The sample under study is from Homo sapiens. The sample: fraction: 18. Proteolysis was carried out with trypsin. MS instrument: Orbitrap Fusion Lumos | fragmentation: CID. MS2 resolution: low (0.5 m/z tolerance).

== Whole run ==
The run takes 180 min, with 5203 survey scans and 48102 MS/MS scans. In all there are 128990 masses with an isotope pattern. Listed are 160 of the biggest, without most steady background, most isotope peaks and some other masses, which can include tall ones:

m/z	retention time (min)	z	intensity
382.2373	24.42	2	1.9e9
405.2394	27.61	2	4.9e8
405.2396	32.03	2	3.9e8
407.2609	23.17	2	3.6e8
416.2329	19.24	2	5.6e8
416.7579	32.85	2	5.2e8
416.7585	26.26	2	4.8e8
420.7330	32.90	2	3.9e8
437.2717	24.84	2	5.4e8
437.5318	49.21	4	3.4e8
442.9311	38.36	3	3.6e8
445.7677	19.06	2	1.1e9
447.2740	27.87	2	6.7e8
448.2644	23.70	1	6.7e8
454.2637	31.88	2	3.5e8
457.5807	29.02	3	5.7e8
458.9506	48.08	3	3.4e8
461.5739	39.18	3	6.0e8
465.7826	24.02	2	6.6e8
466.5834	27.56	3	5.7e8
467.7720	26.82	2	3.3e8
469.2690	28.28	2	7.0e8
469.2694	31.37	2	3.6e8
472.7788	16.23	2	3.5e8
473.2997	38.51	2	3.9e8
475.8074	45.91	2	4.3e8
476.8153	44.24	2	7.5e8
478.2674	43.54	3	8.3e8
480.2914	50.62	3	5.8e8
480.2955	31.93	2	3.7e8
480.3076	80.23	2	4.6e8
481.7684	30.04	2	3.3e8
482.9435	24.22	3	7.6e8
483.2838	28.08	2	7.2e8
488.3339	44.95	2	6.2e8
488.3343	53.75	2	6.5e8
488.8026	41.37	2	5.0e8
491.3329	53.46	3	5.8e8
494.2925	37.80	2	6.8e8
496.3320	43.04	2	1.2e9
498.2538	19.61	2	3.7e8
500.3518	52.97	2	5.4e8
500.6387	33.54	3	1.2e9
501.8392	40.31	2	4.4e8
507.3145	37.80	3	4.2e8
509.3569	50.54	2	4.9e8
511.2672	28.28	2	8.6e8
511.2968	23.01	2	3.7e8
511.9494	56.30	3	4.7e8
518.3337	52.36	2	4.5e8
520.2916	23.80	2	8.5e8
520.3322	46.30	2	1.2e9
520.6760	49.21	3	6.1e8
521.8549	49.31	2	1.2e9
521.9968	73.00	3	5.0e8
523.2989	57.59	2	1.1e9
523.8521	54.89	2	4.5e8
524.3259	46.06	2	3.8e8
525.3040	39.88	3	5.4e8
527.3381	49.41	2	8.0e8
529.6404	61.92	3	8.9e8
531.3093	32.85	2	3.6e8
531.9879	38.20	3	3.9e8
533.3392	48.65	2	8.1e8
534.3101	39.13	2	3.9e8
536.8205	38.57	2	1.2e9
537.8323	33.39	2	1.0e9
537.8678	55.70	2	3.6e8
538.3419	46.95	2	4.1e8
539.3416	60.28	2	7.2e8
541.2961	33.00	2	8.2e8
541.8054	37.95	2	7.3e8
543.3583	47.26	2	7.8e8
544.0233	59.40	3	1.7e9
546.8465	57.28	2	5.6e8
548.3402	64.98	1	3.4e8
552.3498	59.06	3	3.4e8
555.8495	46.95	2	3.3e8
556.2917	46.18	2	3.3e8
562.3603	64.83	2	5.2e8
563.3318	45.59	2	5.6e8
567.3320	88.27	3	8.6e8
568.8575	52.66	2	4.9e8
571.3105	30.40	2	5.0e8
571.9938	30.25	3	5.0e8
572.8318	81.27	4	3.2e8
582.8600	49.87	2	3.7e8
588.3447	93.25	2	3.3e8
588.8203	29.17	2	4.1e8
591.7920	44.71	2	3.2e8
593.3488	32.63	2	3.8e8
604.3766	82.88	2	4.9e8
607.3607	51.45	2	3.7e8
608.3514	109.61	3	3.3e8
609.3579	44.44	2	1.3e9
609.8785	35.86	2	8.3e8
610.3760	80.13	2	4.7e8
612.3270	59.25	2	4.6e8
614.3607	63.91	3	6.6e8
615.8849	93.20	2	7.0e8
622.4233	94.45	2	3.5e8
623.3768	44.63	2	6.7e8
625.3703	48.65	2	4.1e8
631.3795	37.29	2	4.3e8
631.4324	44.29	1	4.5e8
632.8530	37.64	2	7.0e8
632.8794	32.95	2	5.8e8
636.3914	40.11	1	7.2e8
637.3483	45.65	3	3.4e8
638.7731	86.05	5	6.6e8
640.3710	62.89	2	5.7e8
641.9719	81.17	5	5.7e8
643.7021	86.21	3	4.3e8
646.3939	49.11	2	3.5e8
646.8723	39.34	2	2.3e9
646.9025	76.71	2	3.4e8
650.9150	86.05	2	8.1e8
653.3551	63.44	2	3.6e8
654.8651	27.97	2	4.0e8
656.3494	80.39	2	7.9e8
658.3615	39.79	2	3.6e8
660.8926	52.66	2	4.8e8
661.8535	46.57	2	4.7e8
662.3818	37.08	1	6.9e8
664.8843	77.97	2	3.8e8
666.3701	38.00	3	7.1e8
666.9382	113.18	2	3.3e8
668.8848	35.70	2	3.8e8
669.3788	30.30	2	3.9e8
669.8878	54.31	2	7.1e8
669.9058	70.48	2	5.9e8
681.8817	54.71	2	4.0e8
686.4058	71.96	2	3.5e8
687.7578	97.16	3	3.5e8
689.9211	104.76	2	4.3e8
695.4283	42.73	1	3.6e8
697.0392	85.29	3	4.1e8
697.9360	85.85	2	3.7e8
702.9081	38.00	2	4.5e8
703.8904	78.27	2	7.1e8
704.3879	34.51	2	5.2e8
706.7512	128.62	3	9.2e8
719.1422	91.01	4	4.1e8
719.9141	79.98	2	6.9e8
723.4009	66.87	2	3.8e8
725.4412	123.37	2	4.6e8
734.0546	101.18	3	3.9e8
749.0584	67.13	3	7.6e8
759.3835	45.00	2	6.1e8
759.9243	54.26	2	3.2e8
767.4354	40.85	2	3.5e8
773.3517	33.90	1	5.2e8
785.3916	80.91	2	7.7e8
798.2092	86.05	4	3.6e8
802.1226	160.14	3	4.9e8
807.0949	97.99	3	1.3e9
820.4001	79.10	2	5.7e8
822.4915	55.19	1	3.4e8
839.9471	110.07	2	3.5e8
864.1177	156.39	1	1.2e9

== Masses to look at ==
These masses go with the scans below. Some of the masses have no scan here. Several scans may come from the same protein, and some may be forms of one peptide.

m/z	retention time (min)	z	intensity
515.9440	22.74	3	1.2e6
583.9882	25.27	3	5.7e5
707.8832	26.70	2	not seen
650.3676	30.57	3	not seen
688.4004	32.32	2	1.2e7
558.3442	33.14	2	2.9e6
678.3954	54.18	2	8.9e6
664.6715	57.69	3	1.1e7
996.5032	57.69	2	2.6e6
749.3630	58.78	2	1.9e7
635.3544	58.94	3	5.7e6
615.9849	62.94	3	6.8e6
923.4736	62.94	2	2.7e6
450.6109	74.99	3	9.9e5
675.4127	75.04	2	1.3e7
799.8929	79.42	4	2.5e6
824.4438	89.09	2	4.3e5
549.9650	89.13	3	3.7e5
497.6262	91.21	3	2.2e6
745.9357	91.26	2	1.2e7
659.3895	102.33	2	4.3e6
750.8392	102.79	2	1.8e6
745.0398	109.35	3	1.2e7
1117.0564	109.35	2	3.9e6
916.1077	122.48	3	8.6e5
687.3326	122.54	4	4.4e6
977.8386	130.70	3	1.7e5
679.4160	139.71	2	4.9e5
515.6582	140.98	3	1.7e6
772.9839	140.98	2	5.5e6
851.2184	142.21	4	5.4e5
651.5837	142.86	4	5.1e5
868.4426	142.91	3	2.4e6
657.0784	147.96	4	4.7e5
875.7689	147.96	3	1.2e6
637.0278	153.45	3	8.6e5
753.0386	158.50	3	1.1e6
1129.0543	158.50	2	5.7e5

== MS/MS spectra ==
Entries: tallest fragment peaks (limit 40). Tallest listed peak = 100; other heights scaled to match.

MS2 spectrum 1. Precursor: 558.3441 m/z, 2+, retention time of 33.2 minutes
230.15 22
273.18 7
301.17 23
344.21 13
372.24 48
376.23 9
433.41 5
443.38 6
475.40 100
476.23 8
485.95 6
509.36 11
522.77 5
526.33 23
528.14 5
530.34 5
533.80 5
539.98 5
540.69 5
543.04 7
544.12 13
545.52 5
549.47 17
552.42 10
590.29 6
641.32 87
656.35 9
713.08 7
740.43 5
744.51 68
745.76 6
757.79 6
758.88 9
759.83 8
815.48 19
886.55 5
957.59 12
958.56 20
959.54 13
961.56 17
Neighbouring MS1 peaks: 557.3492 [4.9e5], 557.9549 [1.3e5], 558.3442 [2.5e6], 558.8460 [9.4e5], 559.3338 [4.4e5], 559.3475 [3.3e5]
Interpreted peaks: {"y1": 376.23, "y2": 475.40, "y3": 590.29, "y5": 744.51, "y6": 815.48, "b1": 301.17, "b2": 372.24, "b4": 526.33, "b5": 641.32, "b6": 740.43, "a1": 273.18, "a2": 344.21, "precursor-H2O 2+": 549.47, "y2 iso1": 476.23}
Rank 1: (tmt)-AAPGDVK(tmt) [98%]
From: Fibrosin-1-like protein (FBRSL1, Q9HCM7)

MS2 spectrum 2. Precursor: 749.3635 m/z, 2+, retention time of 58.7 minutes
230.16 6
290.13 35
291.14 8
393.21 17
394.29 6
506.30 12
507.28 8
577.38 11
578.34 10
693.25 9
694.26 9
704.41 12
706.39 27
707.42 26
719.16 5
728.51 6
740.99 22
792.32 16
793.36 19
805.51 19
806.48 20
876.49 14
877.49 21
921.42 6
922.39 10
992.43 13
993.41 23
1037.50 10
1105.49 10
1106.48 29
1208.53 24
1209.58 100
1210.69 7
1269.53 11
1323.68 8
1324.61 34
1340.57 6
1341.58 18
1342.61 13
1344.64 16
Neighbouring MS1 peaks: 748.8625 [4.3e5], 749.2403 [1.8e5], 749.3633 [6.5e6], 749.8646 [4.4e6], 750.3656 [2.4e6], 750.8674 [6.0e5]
Interpreted peaks: {"y2": 290.13, "y6": 693.25, "y7": 792.32, "y8": 921.42, "y9": 992.43, "y10": 1105.49, "b1": 393.21, "b2": 506.30, "b3": 577.38, "b4": 706.39, "b5": 805.51, "b6": 876.49, "b9": 1208.53, "b10": 1323.68, "b1 iso1": 394.29}
Rank 1: (tmt)-YLAEVAC(cam)GDDR [99%]
From: 14-3-3 protein theta (YWHAQ, P27348)

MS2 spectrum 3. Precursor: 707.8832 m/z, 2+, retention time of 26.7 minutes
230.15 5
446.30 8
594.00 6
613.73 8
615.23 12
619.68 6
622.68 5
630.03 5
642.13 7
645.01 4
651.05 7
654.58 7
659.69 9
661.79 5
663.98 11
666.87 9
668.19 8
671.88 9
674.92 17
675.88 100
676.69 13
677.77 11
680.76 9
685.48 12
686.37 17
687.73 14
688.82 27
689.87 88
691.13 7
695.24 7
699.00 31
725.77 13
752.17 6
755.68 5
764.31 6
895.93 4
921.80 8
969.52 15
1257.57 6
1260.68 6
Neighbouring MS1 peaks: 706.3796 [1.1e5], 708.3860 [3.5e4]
Interpreted peaks: {"y6": 969.52, "b2": 446.30, "precursor-H2O 2+": 699.00}
Rank 1: (tmt)-TDSYNQTK(tmt) [60%]
From: Cytoskeleton-associated protein 2-like (CKAP2L, Q8IYA6), if the peptide is right

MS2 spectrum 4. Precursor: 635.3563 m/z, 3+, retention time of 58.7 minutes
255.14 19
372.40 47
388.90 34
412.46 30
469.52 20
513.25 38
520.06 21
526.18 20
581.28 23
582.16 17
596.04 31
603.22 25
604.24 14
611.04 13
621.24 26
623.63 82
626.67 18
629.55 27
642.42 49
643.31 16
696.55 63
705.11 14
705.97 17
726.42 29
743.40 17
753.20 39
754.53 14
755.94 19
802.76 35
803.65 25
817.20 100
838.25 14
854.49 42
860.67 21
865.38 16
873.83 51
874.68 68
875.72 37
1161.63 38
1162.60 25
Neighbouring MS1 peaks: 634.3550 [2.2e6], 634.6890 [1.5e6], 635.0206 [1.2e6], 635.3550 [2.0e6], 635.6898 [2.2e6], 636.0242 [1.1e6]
Interpreted peaks: {"y4": 513.25, "y5": 642.42, "y7": 854.49, "y10": 1161.63, "y10 2+": 581.28, "y14 2+": 802.76, "b5": 743.40, "b5 2+": 372.40, "b7 2+": 469.52, "b8 2+": 526.18, "b11 2+": 696.55, "b12 2+": 753.20, "b13 2+": 817.20, "b14 2+": 865.38, "y2-NH3": 255.14, "b5-NH3": 726.42, "precursor-H2O 3+": 629.55, "y5 iso1": 643.31, "y10 iso1": 1162.60}
Rank 1: (tmt)-ATGQRPPIPDELQPR [99%]
From: 1-phosphatidylinositol 4,5-bisphosphate phosphodiesterase eta-2 (PLCH2, O75038)

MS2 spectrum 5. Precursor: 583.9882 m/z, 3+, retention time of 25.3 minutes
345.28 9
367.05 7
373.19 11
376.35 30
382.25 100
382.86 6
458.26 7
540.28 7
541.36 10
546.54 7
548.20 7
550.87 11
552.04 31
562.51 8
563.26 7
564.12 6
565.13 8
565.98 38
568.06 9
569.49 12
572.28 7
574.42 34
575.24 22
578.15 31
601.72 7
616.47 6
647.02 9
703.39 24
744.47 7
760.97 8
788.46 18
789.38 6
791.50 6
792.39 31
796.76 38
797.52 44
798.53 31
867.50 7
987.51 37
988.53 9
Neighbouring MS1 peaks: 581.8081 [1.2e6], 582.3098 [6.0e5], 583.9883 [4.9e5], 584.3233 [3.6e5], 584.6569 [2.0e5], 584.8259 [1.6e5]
Interpreted peaks: {"y5 2+": 382.25, "y8 2+": 568.06, "y10 2+": 647.02, "y11 2+": 703.39, "b1": 345.28, "b2": 458.26, "b4": 616.47, "b5": 744.47, "b7": 987.51, "b11 2+": 788.46, "precursor-H2O 3+": 578.15, "b7 iso1": 988.53}
Rank 1: (tmt)-DLGTQQDSSGK(tmt)R [99%]
From: Little elongation complex subunit 1 (ICE1, Q9Y2F5)

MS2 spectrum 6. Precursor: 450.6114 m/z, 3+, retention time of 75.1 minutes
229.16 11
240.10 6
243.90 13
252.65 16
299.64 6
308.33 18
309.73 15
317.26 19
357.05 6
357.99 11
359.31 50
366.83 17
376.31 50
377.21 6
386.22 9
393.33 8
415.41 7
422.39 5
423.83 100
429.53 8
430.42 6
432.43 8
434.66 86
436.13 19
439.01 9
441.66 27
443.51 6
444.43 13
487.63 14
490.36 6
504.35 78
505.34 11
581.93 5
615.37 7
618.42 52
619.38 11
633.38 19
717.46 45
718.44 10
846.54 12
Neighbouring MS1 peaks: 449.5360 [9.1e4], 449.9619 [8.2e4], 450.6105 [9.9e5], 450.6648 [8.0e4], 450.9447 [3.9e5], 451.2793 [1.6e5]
Interpreted peaks: {"y1": 376.31, "y2": 504.35, "y2 2+": 252.65, "y3": 633.38, "y3 2+": 317.26, "y4 2+": 366.83, "b2": 490.36, "b3": 618.42, "b3 2+": 309.73, "b4": 717.46, "b4 2+": 359.31, "b5": 846.54, "b5 2+": 423.83, "y3-H2O": 615.37, "y6 2+ or b6 2+": 487.63, "y2 iso1": 505.34, "b3 iso1": 619.38, "b4 iso1": 718.44}
Rank 1: (tmt)-FLQVEQK(tmt) [99%]
From: 1-phosphatidylinositol 4,5-bisphosphate phosphodiesterase eta-2 (PLCH2, O75038)

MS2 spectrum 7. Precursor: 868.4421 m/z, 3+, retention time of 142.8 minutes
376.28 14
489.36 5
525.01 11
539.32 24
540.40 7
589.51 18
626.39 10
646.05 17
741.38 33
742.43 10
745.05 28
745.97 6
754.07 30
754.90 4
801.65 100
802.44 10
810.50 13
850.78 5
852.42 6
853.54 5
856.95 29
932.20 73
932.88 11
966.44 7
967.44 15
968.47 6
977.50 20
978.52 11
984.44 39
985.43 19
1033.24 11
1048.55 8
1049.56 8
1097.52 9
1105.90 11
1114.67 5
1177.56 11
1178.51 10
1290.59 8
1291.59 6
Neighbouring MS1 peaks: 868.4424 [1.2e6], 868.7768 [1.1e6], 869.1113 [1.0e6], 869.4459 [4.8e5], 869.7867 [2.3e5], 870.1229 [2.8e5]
Interpreted peaks: {"y1": 376.28, "y2": 539.32, "y3": 626.39, "y4": 741.38, "y6": 984.44, "y7": 1097.52, "b7": 977.50, "b7 2+": 489.36, "b8": 1048.55, "b8 2+": 525.01, "b9": 1177.56, "b9 2+": 589.51, "b10": 1290.59, "b10 2+": 646.05, "b12 2+": 754.07, "b13 2+": 810.50, "b15 2+": 932.20, "b17 2+": 1033.24, "b18 2+": 1114.67, "y5-H2O": 852.42, "y6-H2O": 966.44, "y6-NH3": 967.44, "b12-H2O 2+": 745.05, "b13-H2O 2+": 801.65, "y2 iso1": 540.40, "y4 iso1": 742.43, "y6-NH3 iso1": 968.47, "b7 iso1": 978.52, "y6 iso1": 985.43, "b9 iso1": 1178.51, "b10 iso1": 1291.59}
Rank 1: (tmt)-TAFDEAIAELDTLNEDSYK(tmt) [99%]
From: 14-3-3 protein theta (YWHAQ, P27348)

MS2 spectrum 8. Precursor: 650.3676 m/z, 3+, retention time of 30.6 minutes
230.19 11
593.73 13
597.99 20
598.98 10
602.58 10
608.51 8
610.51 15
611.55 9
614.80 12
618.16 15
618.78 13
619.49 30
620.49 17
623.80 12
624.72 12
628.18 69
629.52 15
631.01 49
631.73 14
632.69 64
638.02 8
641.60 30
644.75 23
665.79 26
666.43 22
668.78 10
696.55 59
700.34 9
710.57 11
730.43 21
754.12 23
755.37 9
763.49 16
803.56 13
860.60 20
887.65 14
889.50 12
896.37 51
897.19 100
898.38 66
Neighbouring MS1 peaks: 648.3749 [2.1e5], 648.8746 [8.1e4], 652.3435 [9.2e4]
Interpreted peaks: nothing assigned
Rank 1: unknown

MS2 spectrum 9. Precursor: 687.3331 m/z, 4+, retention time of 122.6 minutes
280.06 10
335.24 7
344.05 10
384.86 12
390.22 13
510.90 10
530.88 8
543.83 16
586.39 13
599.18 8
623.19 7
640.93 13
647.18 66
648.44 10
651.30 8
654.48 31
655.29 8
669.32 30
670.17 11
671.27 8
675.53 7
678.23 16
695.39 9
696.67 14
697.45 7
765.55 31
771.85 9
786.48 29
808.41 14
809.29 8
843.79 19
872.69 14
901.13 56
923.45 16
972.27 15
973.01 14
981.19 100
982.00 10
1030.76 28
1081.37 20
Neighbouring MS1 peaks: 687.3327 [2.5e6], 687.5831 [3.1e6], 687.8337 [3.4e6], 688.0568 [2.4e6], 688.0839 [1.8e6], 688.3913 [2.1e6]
Interpreted peaks: {"y5": 695.39, "y6": 808.41, "y7": 923.45, "y8 2+": 530.88, "y12 2+": 765.55, "y12 3+": 510.90, "y13 3+": 543.83, "y14 2+": 872.69, "y15 2+": 901.13, "y16 2+": 981.19, "y16 3+": 654.48, "y17 2+": 1030.76, "y18 2+": 1081.37, "b1": 390.22, "b3": 586.39, "b5": 786.48, "b13 2+": 843.79, "b15 3+": 647.18, "b4-H2O or b10-H2O 2+": 669.32, "b10 2+ or y5-NH3": 678.23, "y6 iso1": 809.29}
Rank 1: (tmt)-C(cam)PVTVC(cam)GDVHGQFHDLMELFR [99%]
From: Serine/threonine-protein phosphatase 2A catalytic subunit alpha isoform (PPP2CA, P67775) (or a close relative)

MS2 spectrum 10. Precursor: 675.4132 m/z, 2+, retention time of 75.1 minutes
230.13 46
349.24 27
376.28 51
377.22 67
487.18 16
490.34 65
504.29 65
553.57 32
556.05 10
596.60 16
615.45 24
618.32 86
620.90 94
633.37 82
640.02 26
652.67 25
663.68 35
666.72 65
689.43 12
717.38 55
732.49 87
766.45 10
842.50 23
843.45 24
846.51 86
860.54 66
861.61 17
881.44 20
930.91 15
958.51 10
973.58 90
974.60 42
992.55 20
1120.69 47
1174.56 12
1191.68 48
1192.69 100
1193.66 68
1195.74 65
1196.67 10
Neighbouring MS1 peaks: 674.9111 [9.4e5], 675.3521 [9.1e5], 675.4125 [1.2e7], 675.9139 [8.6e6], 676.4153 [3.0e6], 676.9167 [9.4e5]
The same neutral mass as scan 6, at another charge and at about the same time. Shared peaks include that scan's b2, b3, b4, b5, y1, y2 and y3.
Interpreted peaks: {"y1": 376.28, "y2": 504.29, "y3": 633.37, "y4": 732.49, "y5": 860.54, "y6": 973.58, "b1": 377.22, "b2": 490.34, "b3": 618.32, "b4": 717.38, "b5": 846.51, "y3-H2O": 615.45, "y5-H2O": 842.50, "y5-NH3": 843.45, "a1": 349.24, "a4": 689.43, "y6 2+ or y2-NH3": 487.18, "precursor-H2O 2+": 666.72, "y5 iso1": 861.61}
Rank 1: (tmt)-FLQVEQK(tmt) [99%]
From: 1-phosphatidylinositol 4,5-bisphosphate phosphodiesterase eta-2 (PLCH2, O75038)

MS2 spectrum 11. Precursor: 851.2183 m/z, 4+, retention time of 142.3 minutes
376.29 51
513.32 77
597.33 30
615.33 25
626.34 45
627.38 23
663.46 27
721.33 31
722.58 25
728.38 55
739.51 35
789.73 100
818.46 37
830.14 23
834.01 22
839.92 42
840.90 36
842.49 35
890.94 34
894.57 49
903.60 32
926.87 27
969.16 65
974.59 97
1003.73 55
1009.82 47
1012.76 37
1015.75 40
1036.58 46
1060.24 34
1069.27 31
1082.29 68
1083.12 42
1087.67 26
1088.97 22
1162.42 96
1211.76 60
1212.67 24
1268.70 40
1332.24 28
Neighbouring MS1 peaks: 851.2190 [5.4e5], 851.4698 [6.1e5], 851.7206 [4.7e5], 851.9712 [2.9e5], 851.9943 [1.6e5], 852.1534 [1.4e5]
Interpreted peaks: {"y1": 376.29, "y2": 513.32, "y3": 626.34, "y4": 739.51, "y13 2+": 834.01, "y21 3+": 894.57, "y24 3+": 1015.75, "b4": 721.33, "b7": 1036.58, "b14 2+": 969.16, "b15 2+": 1012.76, "b16 2+": 1069.27, "b18 2+": 1162.42, "b19 2+": 1211.76, "y22-H2O 3+": 926.87, "b16-H2O 2+": 1060.24, "y18 3+ or y12 2+": 789.73, "b17-H2O 2+ or b17-NH3 2+": 1088.97, "b21 2+ or y21-H2O 2+": 1332.24, "y3 iso1": 627.38}
Rank 1: (tmt)-QTFDEADK(tmt)NGDGSLSIGEVLQLLHK(tmt) [99%]
From: 1-phosphatidylinositol 4,5-bisphosphate phosphodiesterase eta-2 (PLCH2, O75038)

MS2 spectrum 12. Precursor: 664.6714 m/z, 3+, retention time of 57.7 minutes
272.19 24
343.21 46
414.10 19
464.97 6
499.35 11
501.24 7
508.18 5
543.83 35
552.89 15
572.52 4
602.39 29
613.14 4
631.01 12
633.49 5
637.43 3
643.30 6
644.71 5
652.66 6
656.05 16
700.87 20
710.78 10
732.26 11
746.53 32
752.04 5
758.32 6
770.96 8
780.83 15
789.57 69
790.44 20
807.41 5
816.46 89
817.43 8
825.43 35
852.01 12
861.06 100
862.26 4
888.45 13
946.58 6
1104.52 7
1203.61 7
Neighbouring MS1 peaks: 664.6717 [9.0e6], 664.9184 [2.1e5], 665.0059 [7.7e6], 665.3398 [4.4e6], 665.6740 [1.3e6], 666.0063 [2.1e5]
Interpreted peaks: {"y2": 272.19, "y3": 343.21, "y4": 414.10, "y5": 501.24, "y7": 732.26, "y9": 888.45, "b6": 758.32, "b8": 946.58, "b10": 1104.52, "b10 2+": 552.89, "b11": 1203.61, "b11 2+": 602.39, "b12 2+": 631.01, "b13 2+": 710.78, "b14 2+": 746.53, "b16 2+": 825.43, "b17 2+": 861.06, "b9-H2O 2+": 508.18, "b10-H2O 2+": 543.83, "b15-H2O 2+": 780.83, "b16-H2O 2+": 816.46, "b17-H2O 2+": 852.01}
Rank 1: (tmt)-SVGDGLSTSAVGC(cam)ASAAPR [99%]
From: Chimeric ERCC6-PGBD3 protein (ERCC6, P0DP91)

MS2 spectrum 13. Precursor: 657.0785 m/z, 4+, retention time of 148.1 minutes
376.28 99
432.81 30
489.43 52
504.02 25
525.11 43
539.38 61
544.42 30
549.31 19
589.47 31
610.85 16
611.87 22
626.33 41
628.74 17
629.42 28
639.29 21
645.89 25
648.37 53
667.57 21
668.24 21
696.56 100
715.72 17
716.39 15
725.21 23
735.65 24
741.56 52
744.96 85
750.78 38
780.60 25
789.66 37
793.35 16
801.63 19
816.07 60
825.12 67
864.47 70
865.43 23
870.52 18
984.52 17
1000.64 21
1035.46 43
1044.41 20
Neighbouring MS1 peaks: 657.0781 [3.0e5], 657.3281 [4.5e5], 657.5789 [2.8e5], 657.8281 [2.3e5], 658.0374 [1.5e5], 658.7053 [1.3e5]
Against scan 7, this peptide measures about 21.98 Da heavier. The peaks in common include scan 7's b9 2+, b10 2+, y1, y2, y3, y4 and y6. Moved by the same mass, divided by the ion's charge: scan 7's b17 2+ to 1044.41.
Interpreted peaks: {"y1": 376.28, "y2": 539.38, "y3": 626.33, "y4": 741.56, "y5": 870.52, "y6": 984.52, "y9 2+": 668.24, "y10 2+": 725.21, "y11 2+": 789.66, "y12 2+": 825.12, "b3": 549.31, "b5": 793.35, "b6": 864.47, "b9 2+": 589.47, "b10 2+": 645.89, "b16 2+": 1000.64, "b17 2+": 1044.41, "y11-H2O 2+": 780.60, "b6 iso1": 865.43}
Rank 1: (tmt)-TAFDEAIAELDTLNEDSYK(tmt) + a sodium ion in place of a proton (+21.982 Da) (site open) [90%]
From: 14-3-3 protein theta (YWHAQ, P27348)

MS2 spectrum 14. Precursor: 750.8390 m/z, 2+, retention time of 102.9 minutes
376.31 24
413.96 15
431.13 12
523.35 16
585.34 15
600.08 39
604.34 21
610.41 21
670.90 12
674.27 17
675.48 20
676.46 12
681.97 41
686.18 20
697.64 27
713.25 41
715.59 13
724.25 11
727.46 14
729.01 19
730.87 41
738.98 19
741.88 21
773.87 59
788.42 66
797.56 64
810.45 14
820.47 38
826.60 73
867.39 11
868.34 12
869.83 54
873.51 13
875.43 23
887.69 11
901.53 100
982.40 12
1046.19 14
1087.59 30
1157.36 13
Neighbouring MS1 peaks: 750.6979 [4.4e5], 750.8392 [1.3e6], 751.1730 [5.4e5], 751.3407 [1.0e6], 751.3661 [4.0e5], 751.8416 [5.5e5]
Interpreted peaks: {"y3": 413.96, "y5": 600.08, "y6": 713.25, "y10": 1157.36, "b3": 604.34, "b4": 675.48, "b5": 788.42, "b6": 901.53, "b8": 1087.59, "a6": 873.51, "precursor-H2O 2+": 741.88}
Rank 1: (tmt)-NPYALLGEDEC(triox) [85%]
From: Guanine nucleotide-binding protein-like 1 (GNL1, P36915)

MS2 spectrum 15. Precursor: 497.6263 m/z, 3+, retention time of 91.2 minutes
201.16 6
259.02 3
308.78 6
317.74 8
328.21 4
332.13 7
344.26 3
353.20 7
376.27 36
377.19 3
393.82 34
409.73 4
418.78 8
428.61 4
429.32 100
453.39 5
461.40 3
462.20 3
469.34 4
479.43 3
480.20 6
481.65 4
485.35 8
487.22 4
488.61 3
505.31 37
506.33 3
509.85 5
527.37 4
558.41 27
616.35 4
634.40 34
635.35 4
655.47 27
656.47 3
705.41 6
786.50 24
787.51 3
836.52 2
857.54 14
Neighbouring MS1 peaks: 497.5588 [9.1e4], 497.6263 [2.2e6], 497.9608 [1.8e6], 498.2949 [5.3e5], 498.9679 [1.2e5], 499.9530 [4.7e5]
Interpreted peaks: {"y1": 376.27, "y2": 505.31, "y3": 634.40, "y3 2+": 317.74, "y4": 705.41, "y4 2+": 353.20, "y5": 836.52, "y5 2+": 418.78, "b3": 527.37, "b4": 655.47, "b4 2+": 328.21, "b5": 786.50, "b5 2+": 393.82, "b6": 857.54, "b6 2+": 429.32, "b8 2+": 558.41, "y3-H2O": 616.35, "y1 iso1": 377.19, "y2 iso1": 506.33, "y3 iso1": 635.35, "b4 iso1": 656.47, "b5 iso1": 787.51}
Rank 1: (tmt)-ALLQMAEEK(tmt) [99%]
From: Gamma-taxilin (TXLNG, Q9NUQ3)

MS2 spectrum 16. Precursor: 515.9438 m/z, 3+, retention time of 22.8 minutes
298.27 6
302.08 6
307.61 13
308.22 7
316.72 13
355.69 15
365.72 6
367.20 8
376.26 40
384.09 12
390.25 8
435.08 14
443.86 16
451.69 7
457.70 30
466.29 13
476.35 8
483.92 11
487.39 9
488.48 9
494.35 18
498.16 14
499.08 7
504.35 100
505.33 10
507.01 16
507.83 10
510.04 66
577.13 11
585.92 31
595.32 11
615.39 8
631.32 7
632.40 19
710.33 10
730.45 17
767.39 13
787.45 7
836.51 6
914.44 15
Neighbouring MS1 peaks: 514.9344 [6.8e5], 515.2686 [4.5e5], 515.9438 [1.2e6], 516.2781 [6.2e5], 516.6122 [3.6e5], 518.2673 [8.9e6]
Interpreted peaks: {"y1": 376.26, "y2": 504.35, "y3": 632.40, "y3 2+": 316.72, "y4 2+": 390.25, "y5": 836.51, "y6 2+": 476.35, "b1": 367.20, "b3": 595.32, "b3 2+": 298.27, "b4": 710.33, "b4 2+": 355.69, "b5": 767.39, "b5 2+": 384.09, "b6": 914.44, "b6 2+": 457.70, "b8 2+": 585.92, "y2-NH3": 487.39, "y3-NH3": 615.39, "precursor-H2O 3+": 510.04, "y2 iso1": 505.33}
Rank 1: (tmt)-HNNN(deam)GFQQK(tmt) [95%]
From: Cytoskeleton-associated protein 2-like (CKAP2L, Q8IYA6)

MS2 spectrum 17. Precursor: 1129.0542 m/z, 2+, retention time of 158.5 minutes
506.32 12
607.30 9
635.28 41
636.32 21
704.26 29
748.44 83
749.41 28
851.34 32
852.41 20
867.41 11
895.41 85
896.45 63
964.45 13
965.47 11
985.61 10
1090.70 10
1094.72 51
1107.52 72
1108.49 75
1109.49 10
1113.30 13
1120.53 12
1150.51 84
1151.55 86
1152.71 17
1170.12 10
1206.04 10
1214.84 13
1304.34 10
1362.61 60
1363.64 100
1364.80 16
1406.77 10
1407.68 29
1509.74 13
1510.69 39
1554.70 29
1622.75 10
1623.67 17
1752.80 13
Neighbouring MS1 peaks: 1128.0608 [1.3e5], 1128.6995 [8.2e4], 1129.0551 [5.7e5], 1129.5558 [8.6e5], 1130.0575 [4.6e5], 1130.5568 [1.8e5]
Interpreted peaks: {"y6": 704.26, "y7": 851.34, "y8": 964.45, "y9": 1150.51, "y11": 1362.61, "y12": 1509.74, "y13": 1622.75, "b2": 506.32, "b3": 635.28, "b4": 748.44, "b5": 895.41, "b7": 1107.52, "b9": 1406.77, "a5": 867.41, "a3 or y5": 607.30, "b3 iso1": 636.32, "b4 iso1": 749.41, "y7 iso1": 852.41}
Rank 1: (tmt)-FEELFPDWIFPSESER [99%]
From: Mitogen-activated protein kinase 9 (MAPK9, P45984)

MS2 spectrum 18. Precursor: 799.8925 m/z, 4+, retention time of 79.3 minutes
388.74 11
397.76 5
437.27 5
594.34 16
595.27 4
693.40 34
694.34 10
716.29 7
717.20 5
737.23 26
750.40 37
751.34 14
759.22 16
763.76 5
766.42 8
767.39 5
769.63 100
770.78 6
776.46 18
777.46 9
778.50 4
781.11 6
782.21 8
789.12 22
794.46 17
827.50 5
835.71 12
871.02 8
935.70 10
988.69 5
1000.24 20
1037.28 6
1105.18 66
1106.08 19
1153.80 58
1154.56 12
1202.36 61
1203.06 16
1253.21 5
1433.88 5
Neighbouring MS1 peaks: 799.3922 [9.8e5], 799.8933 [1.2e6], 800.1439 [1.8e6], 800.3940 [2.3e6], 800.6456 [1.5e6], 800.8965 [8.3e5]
Interpreted peaks: {"y11 2+": 759.22, "y12 2+": 827.50, "y13 2+": 871.02, "y14 2+": 935.70, "y15 2+": 1000.24, "y17 2+": 1105.18, "y17 3+": 737.23, "y18 2+": 1153.80, "y18 3+": 769.63, "y19 2+": 1202.36, "y20 3+": 835.71, "b3": 594.34, "b4": 693.40, "b5": 794.46, "b5 2+": 397.76, "b7": 988.69, "b22 2+": 1433.88, "b5-H2O": 776.46, "a5": 766.42, "b3 iso1": 595.27, "b4 iso1": 694.34}
Rank 1: (tmt)-SYNVTPPPIEESHPYYQEIYNDRR [90%]
From: Bisphosphoglycerate mutase (BPGM, P07738)

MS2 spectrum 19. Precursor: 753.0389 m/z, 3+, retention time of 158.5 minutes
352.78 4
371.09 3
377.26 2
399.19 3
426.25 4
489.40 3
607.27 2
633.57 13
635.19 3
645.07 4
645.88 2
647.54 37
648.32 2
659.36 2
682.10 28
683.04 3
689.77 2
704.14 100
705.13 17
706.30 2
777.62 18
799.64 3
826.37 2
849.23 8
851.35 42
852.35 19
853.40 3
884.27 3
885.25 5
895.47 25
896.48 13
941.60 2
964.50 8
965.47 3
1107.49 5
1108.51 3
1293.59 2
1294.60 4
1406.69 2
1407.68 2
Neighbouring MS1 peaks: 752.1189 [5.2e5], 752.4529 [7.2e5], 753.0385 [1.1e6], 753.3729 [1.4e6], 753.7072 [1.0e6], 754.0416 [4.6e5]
Same neutral mass as scan 17, at another charge and at about the same time. The peaks in common include scan 17's b3, b5, b7, b9 and y7.
Interpreted peaks: {"y6 2+": 352.78, "y7": 851.35, "y7 2+": 426.25, "y10 2+": 633.57, "y11 2+": 682.10, "b1": 377.26, "b3": 635.19, "b5": 895.47, "b7": 1107.49, "b8": 1293.59, "b8 2+": 647.54, "b9": 1406.69, "b10 2+": 777.62, "y6 or b9 2+": 704.14, "y7 iso1": 852.35, "b5 iso1": 896.48, "b7 iso1": 1108.51, "b9 iso1": 1407.68}
Rank 1: (tmt)-FEELFPDWIFPSESER [99%]
From: Mitogen-activated protein kinase 9 (MAPK9, P45984)

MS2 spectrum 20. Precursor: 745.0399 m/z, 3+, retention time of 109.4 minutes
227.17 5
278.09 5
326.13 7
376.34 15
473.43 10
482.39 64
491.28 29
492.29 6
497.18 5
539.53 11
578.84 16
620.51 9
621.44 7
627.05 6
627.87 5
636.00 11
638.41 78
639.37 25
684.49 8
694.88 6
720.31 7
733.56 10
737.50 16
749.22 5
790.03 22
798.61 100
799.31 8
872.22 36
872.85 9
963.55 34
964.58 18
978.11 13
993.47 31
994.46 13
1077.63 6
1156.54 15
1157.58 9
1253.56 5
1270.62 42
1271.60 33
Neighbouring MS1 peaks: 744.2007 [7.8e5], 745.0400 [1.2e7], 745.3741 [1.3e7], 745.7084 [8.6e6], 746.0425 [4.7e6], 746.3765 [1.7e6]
Interpreted peaks: {"y1": 376.34, "y2": 491.28, "y3": 638.41, "y4": 737.50, "y6": 963.55, "y6 2+": 482.39, "y7": 1077.63, "y7 2+": 539.53, "b2": 492.29, "b4": 720.31, "b7": 993.47, "b7 2+": 497.18, "b8": 1156.54, "b8 2+": 578.84, "b9": 1270.62, "b9 2+": 636.00, "b10 2+": 684.49, "b12 2+": 798.61, "b13 2+": 872.22, "b9-NH3": 1253.56, "b9-H2O 2+": 627.05, "y3 iso1": 639.37, "y6 iso1": 964.58, "b7 iso1": 994.46, "b8 iso1": 1157.58, "b9 iso1": 1271.60}
Rank 1: (tmt)-FDDLSGEYNPEVFDK(tmt) [99%]
From: Ribosomal RNA processing protein 36 homolog (RRP36, Q96EU6)

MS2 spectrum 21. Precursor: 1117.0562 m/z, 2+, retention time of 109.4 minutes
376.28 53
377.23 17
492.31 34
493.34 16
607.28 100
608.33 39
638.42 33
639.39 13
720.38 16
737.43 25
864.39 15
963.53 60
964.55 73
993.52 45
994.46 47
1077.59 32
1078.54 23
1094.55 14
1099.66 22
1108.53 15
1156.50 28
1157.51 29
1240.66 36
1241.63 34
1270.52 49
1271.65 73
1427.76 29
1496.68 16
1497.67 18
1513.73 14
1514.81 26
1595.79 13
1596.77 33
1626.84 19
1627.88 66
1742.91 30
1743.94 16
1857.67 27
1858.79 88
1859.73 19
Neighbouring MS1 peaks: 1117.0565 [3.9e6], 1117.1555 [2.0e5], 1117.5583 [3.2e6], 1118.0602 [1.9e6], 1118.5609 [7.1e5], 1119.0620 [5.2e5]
The same neutral mass as scan 20, at another charge and at about the same time. The peaks in common include that scan's b7, b8, b9, y1, y3, y4, y6 and y7.
Interpreted peaks: {"y1": 376.28, "y3": 638.42, "y4": 737.43, "y6": 963.53, "y7": 1077.59, "y8": 1240.66, "y11": 1513.73, "y12": 1626.84, "b1": 377.23, "b2": 492.31, "b3": 607.28, "b4": 720.38, "b6": 864.39, "b7": 993.52, "b8": 1156.50, "b9": 1270.52, "b11": 1496.68, "b12": 1595.79, "b13": 1742.91, "b3 iso1": 608.33, "y3 iso1": 639.39, "y7 iso1": 1078.54, "y8 iso1": 1241.63, "b11 iso1": 1497.67, "b13 iso1": 1743.94}
Rank 1: (tmt)-FDDLSGEYNPEVFDK(tmt) [99%]
From: Ribosomal RNA processing protein 36 homolog (RRP36, Q96EU6)

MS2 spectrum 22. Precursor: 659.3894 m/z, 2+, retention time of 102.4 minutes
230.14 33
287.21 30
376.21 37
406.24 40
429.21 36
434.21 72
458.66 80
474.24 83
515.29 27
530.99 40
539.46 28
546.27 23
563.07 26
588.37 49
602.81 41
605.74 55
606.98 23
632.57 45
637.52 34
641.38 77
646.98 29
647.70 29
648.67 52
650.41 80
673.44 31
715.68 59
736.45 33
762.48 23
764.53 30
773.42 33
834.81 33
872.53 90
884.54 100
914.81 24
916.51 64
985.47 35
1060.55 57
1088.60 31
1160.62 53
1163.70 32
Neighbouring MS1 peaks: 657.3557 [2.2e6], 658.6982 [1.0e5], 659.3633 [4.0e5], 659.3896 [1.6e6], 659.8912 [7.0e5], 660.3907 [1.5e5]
Interpreted peaks: {"y8": 884.54, "b1": 287.21, "b2": 434.21, "b5": 773.42, "b6": 872.53, "b7": 985.47, "a2": 406.24, "precursor-H2O 2+": 650.41}
Rank 1: (tmt)-GFPELVLGTR [99%]
From: 1-phosphatidylinositol 4,5-bisphosphate phosphodiesterase eta-2 (PLCH2, O75038)

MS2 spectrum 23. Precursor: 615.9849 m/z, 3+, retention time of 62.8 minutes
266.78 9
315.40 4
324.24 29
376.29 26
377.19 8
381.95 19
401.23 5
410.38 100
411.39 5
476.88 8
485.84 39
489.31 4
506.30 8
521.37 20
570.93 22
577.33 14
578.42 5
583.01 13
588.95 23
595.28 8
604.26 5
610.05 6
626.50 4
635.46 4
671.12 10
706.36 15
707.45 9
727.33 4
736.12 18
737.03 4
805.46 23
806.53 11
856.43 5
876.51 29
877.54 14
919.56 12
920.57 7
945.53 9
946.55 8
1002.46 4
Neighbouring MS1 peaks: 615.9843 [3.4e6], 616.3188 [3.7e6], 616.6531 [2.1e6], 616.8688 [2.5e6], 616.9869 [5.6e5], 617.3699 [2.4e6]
Relative to scan 2, this peptide measures about 348.22 Da heavier. The peaks in common include that scan's b2, b3, b4, b5 and b6.
Interpreted peaks: {"y1": 376.29, "y2 2+": 266.78, "y4 2+": 381.95, "y5 2+": 410.38, "y6 2+": 485.84, "y7 2+": 521.37, "y8 2+": 570.93, "y9 2+": 635.46, "y10 2+": 671.12, "b2": 506.30, "b3": 577.33, "b4": 706.36, "b5": 805.46, "b6": 876.51, "b11 2+": 736.12, "y6-H2O 2+": 476.88, "y3 2+ or y6 3+": 324.24, "precursor-H2O 3+": 610.05, "y1 iso1": 377.19, "b3 iso1": 578.42, "b4 iso1": 707.45, "b5 iso1": 806.53, "b6 iso1": 877.54}
Rank 1: (tmt)-YLAEVAC(triox)GDDRK(tmt) [90%]
From: 14-3-3 protein theta (YWHAQ, P27348)

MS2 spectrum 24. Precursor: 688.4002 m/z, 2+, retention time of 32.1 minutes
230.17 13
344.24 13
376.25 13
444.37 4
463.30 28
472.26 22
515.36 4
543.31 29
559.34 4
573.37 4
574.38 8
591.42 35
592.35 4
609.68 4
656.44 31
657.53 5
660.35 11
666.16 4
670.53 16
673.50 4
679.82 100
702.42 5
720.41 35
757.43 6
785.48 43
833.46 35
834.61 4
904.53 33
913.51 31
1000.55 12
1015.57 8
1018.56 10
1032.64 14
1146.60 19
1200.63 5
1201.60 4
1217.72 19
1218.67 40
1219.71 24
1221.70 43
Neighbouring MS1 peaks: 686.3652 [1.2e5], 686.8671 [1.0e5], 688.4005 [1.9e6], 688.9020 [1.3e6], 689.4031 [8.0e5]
Interpreted peaks: {"y1": 376.25, "y2": 463.30, "y3": 591.42, "y4": 720.41, "y5": 833.46, "y6": 904.53, "y7": 1032.64, "b1": 344.24, "b2": 472.26, "b3": 543.31, "b4": 656.44, "b5": 785.48, "b6": 913.51, "b7": 1000.55, "y3-H2O": 573.37, "y3-NH3": 574.38, "y4-H2O": 702.42, "y7-NH3": 1015.57, "a2": 444.37, "a3": 515.36, "a5": 757.43, "precursor-H2O 2+": 679.82, "y3 iso1": 592.35, "b4 iso1": 657.53, "y5 iso1": 834.61}
Rank 1: (tmt)-NQALEQSK(tmt) [99%]
From: CWF19-like protein 2 (CWF19L2, Q2TBE0)

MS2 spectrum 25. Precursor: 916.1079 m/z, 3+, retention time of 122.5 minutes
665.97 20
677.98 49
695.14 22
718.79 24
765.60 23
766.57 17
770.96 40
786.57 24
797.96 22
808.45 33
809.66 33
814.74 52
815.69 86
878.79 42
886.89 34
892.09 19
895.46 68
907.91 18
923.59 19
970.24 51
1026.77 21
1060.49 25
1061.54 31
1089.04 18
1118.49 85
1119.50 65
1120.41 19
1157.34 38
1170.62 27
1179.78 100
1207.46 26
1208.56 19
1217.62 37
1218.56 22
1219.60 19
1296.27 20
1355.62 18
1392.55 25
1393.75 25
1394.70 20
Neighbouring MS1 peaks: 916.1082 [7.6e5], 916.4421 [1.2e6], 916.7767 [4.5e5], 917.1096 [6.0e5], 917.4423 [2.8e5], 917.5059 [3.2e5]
The same neutral mass as scan 9, in a different charge state and at about the same time. Shared peaks include scan 9's y5, y6, y7 and y12 2+.
Interpreted peaks: {"y5": 695.14, "y6": 808.45, "y7": 923.59, "y8": 1060.49, "y9": 1207.46, "y11": 1392.55, "y12 2+": 765.60, "y13 2+": 814.74, "b8": 1118.49, "b9": 1217.62, "b10 2+": 677.98, "b15 2+": 970.24, "b16 2+": 1026.77, "y15-H2O 2+": 892.09, "b5 or y20 3+": 786.57, "b8 iso1": 1119.50, "y9 iso1": 1208.56, "b9 iso1": 1218.56}
Rank 1: (tmt)-C(cam)PVTVC(cam)GDVHGQFHDLMELFR [90%]
From: Serine/threonine-protein phosphatase 2A catalytic subunit alpha isoform (PPP2CA, P67775) (or a close relative)

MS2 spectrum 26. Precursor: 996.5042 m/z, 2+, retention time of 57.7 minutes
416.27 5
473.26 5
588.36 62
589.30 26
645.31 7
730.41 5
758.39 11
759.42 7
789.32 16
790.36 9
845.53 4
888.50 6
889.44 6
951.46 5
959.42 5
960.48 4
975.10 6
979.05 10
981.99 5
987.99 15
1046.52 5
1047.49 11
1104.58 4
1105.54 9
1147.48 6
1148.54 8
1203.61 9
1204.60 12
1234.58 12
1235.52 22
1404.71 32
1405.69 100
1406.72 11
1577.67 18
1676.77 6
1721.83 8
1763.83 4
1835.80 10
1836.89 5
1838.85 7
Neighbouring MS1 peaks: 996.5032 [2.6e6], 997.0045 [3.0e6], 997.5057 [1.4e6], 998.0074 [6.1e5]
The same neutral mass as scan 12, at another charge and at about the same time. Shared peaks include scan 12's b6, b10, b11 and y9.
Interpreted peaks: {"y8": 789.32, "y9": 888.50, "y10": 959.42, "y11": 1046.52, "y12": 1147.48, "y13": 1234.58, "y15": 1404.71, "b2": 416.27, "b3": 473.26, "b4": 588.36, "b5": 645.31, "b6": 758.39, "b7": 845.53, "b10": 1104.58, "b11": 1203.61, "a6": 730.41, "b4 iso1": 589.30, "b6 iso1": 759.42, "y8 iso1": 790.36}
Rank 1: (tmt)-SVGDGLSTSAVGC(cam)ASAAPR [99%]
From: Chimeric ERCC6-PGBD3 protein (ERCC6, P0DP91)

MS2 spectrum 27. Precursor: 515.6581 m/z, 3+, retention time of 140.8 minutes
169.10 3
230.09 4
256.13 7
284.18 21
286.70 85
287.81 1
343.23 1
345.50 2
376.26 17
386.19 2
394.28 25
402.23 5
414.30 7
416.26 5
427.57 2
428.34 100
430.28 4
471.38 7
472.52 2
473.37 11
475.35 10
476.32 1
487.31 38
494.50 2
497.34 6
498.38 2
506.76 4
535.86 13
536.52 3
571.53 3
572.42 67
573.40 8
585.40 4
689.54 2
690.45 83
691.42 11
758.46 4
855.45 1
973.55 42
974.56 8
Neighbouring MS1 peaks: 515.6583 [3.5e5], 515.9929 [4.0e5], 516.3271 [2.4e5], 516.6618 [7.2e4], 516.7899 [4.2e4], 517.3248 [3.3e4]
Interpreted peaks: {"y1": 376.26, "y2": 475.35, "y3": 572.42, "y3 2+": 286.70, "y4": 758.46, "y5": 855.45, "y5 2+": 428.34, "b1": 343.23, "b4": 690.45, "b5 2+": 394.28, "b6": 973.55, "b6 2+": 487.31, "b7 2+": 535.86, "b8 2+": 585.40, "y2 iso1": 476.32, "b4 iso1": 691.42, "b6 iso1": 974.56}
Rank 1: (tmt)-LFTVPWPVK(tmt) [99%]
From: Alpha-ketoglutarate-dependent dioxygenase FTO (FTO, Q9C0B1)

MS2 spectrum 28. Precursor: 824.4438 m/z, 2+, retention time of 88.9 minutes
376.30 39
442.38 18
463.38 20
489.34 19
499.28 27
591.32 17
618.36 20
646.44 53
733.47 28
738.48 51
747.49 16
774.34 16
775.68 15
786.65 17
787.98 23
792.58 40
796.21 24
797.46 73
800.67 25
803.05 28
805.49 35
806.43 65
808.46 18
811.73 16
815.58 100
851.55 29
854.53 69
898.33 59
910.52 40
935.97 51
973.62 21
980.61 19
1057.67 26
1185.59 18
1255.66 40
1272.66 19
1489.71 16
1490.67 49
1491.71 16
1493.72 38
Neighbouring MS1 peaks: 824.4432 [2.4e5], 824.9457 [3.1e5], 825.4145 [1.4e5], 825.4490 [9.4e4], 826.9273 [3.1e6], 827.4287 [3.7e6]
Interpreted peaks: {"y1": 376.30, "y2": 463.38, "y3": 591.32, "y4": 738.48, "y5": 851.55, "y6": 980.61, "y9": 1255.66, "b5": 797.46, "b6": 910.52, "b7": 1057.67, "b8": 1185.59, "b9": 1272.66, "precursor-H2O 2+": 815.58}
Rank 1: (tmt)-YGSMEIFQSK(tmt) [99%]
From: CWF19-like protein 2 (CWF19L2, Q2TBE0)

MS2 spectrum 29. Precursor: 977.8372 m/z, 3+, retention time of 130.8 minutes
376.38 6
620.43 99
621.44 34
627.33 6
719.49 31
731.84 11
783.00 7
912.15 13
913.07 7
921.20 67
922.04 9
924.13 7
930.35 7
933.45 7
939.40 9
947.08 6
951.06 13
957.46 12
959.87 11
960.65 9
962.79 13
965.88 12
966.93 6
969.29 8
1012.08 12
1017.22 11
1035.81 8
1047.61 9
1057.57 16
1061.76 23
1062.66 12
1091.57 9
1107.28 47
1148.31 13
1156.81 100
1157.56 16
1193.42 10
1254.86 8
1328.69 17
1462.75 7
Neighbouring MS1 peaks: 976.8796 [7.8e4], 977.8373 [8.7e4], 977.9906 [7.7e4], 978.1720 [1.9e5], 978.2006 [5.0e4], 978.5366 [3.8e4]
Interpreted peaks: {"y1": 376.38, "y3": 620.43, "y4": 719.49, "y7": 1091.57, "y8": 1254.86, "b7": 1047.61, "b11": 1462.75, "b11 2+": 731.84, "b14 2+": 921.20, "b16 2+": 1057.57, "b17 2+": 1107.28, "b18 2+": 1156.81, "b14-H2O 2+": 912.15, "y3 iso1": 621.44}
Rank 1: (tmt)-NYPLNSESDNVTNYIC(cam)VVPFK(tmt) [90%]
From: Vezatin (VEZT, Q9HBM0)

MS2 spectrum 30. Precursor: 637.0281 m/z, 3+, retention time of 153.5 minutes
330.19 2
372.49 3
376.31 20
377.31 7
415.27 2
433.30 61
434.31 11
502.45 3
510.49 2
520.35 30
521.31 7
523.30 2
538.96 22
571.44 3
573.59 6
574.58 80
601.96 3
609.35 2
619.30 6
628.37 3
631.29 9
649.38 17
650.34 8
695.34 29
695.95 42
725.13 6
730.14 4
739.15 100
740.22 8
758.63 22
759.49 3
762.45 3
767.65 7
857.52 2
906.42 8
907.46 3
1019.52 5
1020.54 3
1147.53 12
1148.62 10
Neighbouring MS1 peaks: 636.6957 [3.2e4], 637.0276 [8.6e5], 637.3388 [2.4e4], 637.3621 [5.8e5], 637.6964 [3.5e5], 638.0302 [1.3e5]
Interpreted peaks: {"y1": 376.31, "y2": 433.30, "y3": 520.35, "y4": 649.38, "y5": 762.45, "b6": 906.42, "b7": 1019.52, "b7 2+": 510.49, "b8 2+": 538.96, "b9": 1147.53, "b9 2+": 574.58, "b11 2+": 695.34, "b12 2+": 739.15, "y2-H2O": 415.27, "b13-H2O 2+": 758.63, "y1 iso1": 377.31, "y2 iso1": 434.31, "y3 iso1": 521.31, "y4 iso1": 650.34, "b6 iso1": 907.46, "b7 iso1": 1020.54, "b9 iso1": 1148.62}
Rank 1: (tmt)-DGLDYILGALESGK(tmt) [99%]
From: Nucleolar MIF4G domain-containing protein 1 (NOM1, Q5C9Z4)

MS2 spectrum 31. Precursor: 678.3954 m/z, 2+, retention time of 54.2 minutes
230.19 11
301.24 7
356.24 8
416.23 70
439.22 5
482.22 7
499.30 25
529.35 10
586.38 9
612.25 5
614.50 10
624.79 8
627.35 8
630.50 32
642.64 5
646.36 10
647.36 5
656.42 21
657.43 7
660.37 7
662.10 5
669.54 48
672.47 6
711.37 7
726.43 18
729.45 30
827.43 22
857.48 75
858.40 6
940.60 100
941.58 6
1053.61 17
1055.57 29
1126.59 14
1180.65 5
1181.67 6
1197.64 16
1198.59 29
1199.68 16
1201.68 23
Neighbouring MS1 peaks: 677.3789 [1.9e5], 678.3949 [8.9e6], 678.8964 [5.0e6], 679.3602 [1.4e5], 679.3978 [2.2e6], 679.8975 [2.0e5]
Interpreted peaks: {"y5": 499.30, "y6": 627.35, "y7": 726.43, "y8": 827.43, "y9": 940.60, "y10": 1055.57, "b1": 301.24, "b2": 416.23, "b3": 529.35, "b4": 630.50, "b5": 729.45, "b6": 857.48, "b8": 1053.61, "b10": 1181.67, "y5-NH3": 482.22, "b4-H2O": 612.25, "b5-H2O": 711.37, "precursor-H2O 2+": 669.54, "b6 iso1": 858.40, "y9 iso1": 941.58}
Rank 1: (tmt)-ADLTVQPVAGR [99%]
From: Chimeric ERCC6-PGBD3 protein (ERCC6, P0DP91) (or a close relative)

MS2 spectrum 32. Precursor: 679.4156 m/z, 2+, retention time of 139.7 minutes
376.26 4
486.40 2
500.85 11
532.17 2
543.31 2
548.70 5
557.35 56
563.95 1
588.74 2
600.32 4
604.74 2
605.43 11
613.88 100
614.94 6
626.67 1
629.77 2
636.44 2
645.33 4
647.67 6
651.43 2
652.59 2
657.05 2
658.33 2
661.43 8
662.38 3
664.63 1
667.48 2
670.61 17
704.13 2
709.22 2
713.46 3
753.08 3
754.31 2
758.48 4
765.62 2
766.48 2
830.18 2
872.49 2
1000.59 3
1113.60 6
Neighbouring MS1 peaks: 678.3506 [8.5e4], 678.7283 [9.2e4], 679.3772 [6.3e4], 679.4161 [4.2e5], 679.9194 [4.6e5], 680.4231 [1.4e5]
Interpreted peaks: {"y5": 600.32, "y6": 713.46, "b4": 645.33, "b5": 758.48, "b6": 872.49, "b8": 1113.60, "precursor-H2O 2+": 670.61}
Rank 1: (tmt)-QSSILNQLLL [90%]
From: Zinc finger protein 277 (ZNF277, Q9NRM2)

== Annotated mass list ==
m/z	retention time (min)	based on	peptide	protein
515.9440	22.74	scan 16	(tmt)-HNNN(deam)GFQQK(tmt)	CKAP2L
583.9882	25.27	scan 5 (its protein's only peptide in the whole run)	(tmt)-DLGTQQDSSGK(tmt)R	ICE1 (rests on one peptide)
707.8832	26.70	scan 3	(tmt)-TDSYNQTK(tmt) (uncertain)	CKAP2L, if the peptide is right
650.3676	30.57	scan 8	not assigned	-
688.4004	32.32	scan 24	(tmt)-NQALEQSK(tmt)	CWF19L2
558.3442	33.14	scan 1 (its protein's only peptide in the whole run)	(tmt)-AAPGDVK(tmt)	FBRSL1 (rests on one peptide)
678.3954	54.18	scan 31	(tmt)-ADLTVQPVAGR	ERCC6 (or a close relative)
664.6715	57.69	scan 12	(tmt)-SVGDGLSTSAVGC(cam)ASAAPR	ERCC6
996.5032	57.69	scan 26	(tmt)-SVGDGLSTSAVGC(cam)ASAAPR	ERCC6
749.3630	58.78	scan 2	(tmt)-YLAEVAC(cam)GDDR	YWHAQ
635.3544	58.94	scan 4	(tmt)-ATGQRPPIPDELQPR	PLCH2
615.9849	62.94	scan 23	(tmt)-YLAEVAC(triox)GDDRK(tmt)	YWHAQ
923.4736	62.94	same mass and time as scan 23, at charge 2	(tmt)-YLAEVAC(triox)GDDRK(tmt)	YWHAQ
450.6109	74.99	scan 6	(tmt)-FLQVEQK(tmt)	PLCH2
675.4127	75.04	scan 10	(tmt)-FLQVEQK(tmt)	PLCH2
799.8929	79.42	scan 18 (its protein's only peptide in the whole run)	(tmt)-SYNVTPPPIEESHPYYQEIYNDRR	BPGM (rests on one peptide)
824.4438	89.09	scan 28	(tmt)-YGSMEIFQSK(tmt)	CWF19L2
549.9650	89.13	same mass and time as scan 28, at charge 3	(tmt)-YGSMEIFQSK(tmt)	CWF19L2
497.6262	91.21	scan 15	(tmt)-ALLQMAEEK(tmt)	TXLNG
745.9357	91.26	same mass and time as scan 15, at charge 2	(tmt)-ALLQMAEEK(tmt)	TXLNG
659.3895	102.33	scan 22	(tmt)-GFPELVLGTR	PLCH2
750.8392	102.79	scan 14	(tmt)-NPYALLGEDEC(triox)	GNL1
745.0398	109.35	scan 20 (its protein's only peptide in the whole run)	(tmt)-FDDLSGEYNPEVFDK(tmt)	RRP36 (rests on one peptide)
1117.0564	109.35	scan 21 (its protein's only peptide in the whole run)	(tmt)-FDDLSGEYNPEVFDK(tmt)	RRP36 (rests on one peptide)
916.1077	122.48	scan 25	(tmt)-C(cam)PVTVC(cam)GDVHGQFHDLMELFR	PPP2CA (or a close relative)
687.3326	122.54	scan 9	(tmt)-C(cam)PVTVC(cam)GDVHGQFHDLMELFR	PPP2CA (or a close relative)
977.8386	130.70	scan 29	(tmt)-NYPLNSESDNVTNYIC(cam)VVPFK(tmt)	VEZT
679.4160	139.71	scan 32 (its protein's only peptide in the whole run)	(tmt)-QSSILNQLLL	ZNF277 (rests on one peptide)
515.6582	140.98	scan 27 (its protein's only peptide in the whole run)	(tmt)-LFTVPWPVK(tmt)	FTO (rests on one peptide)
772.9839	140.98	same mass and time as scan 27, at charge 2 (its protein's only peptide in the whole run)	(tmt)-LFTVPWPVK(tmt)	FTO (rests on one peptide)
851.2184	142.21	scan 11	(tmt)-QTFDEADK(tmt)NGDGSLSIGEVLQLLHK(tmt)	PLCH2
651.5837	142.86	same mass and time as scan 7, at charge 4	(tmt)-TAFDEAIAELDTLNEDSYK(tmt)	YWHAQ
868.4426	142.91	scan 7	(tmt)-TAFDEAIAELDTLNEDSYK(tmt)	YWHAQ
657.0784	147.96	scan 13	(tmt)-TAFDEAIAELDTLNEDSYK(tmt) with a sodium ion in place of a proton (+21.982 Da) (unlocalised)	YWHAQ
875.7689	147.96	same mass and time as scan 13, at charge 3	(tmt)-TAFDEAIAELDTLNEDSYK(tmt) and a sodium ion in place of a proton (+21.982 Da), position not fixed by the fragments	YWHAQ
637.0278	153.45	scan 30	(tmt)-DGLDYILGALESGK(tmt)	NOM1
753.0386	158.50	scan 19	(tmt)-FEELFPDWIFPSESER	MAPK9
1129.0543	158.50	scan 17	(tmt)-FEELFPDWIFPSESER	MAPK9

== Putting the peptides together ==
- Scans 2, 7, 13 and 23: 3 peptides of 14-3-3 protein theta (YWHAQ, P27348). These scans cover residues 128-139 and 194-212 of its 245 residues.
- Scans 4, 6, 10, 11 and 22: 4 peptides of 1-phosphatidylinositol 4,5-bisphosphate phosphodiesterase eta-2 (PLCH2, O75038). These scans cover residues 176-200, 266-272, 943-952 and 1208-1222 of its 1416 residues.
- Scans 12, 26 and 31: 2 peptides of Chimeric ERCC6-PGBD3 protein (ERCC6, P0DP91). These scans cover residues 49-67 and 585-595 of its 1061 residues. 1 of the peptides could also come from a close relative.
- Scans 24 and 28: 2 peptides of CWF19-like protein 2 (CWF19L2, Q2TBE0). These scans cover residues 185-192 and 259-268 of its 894 residues.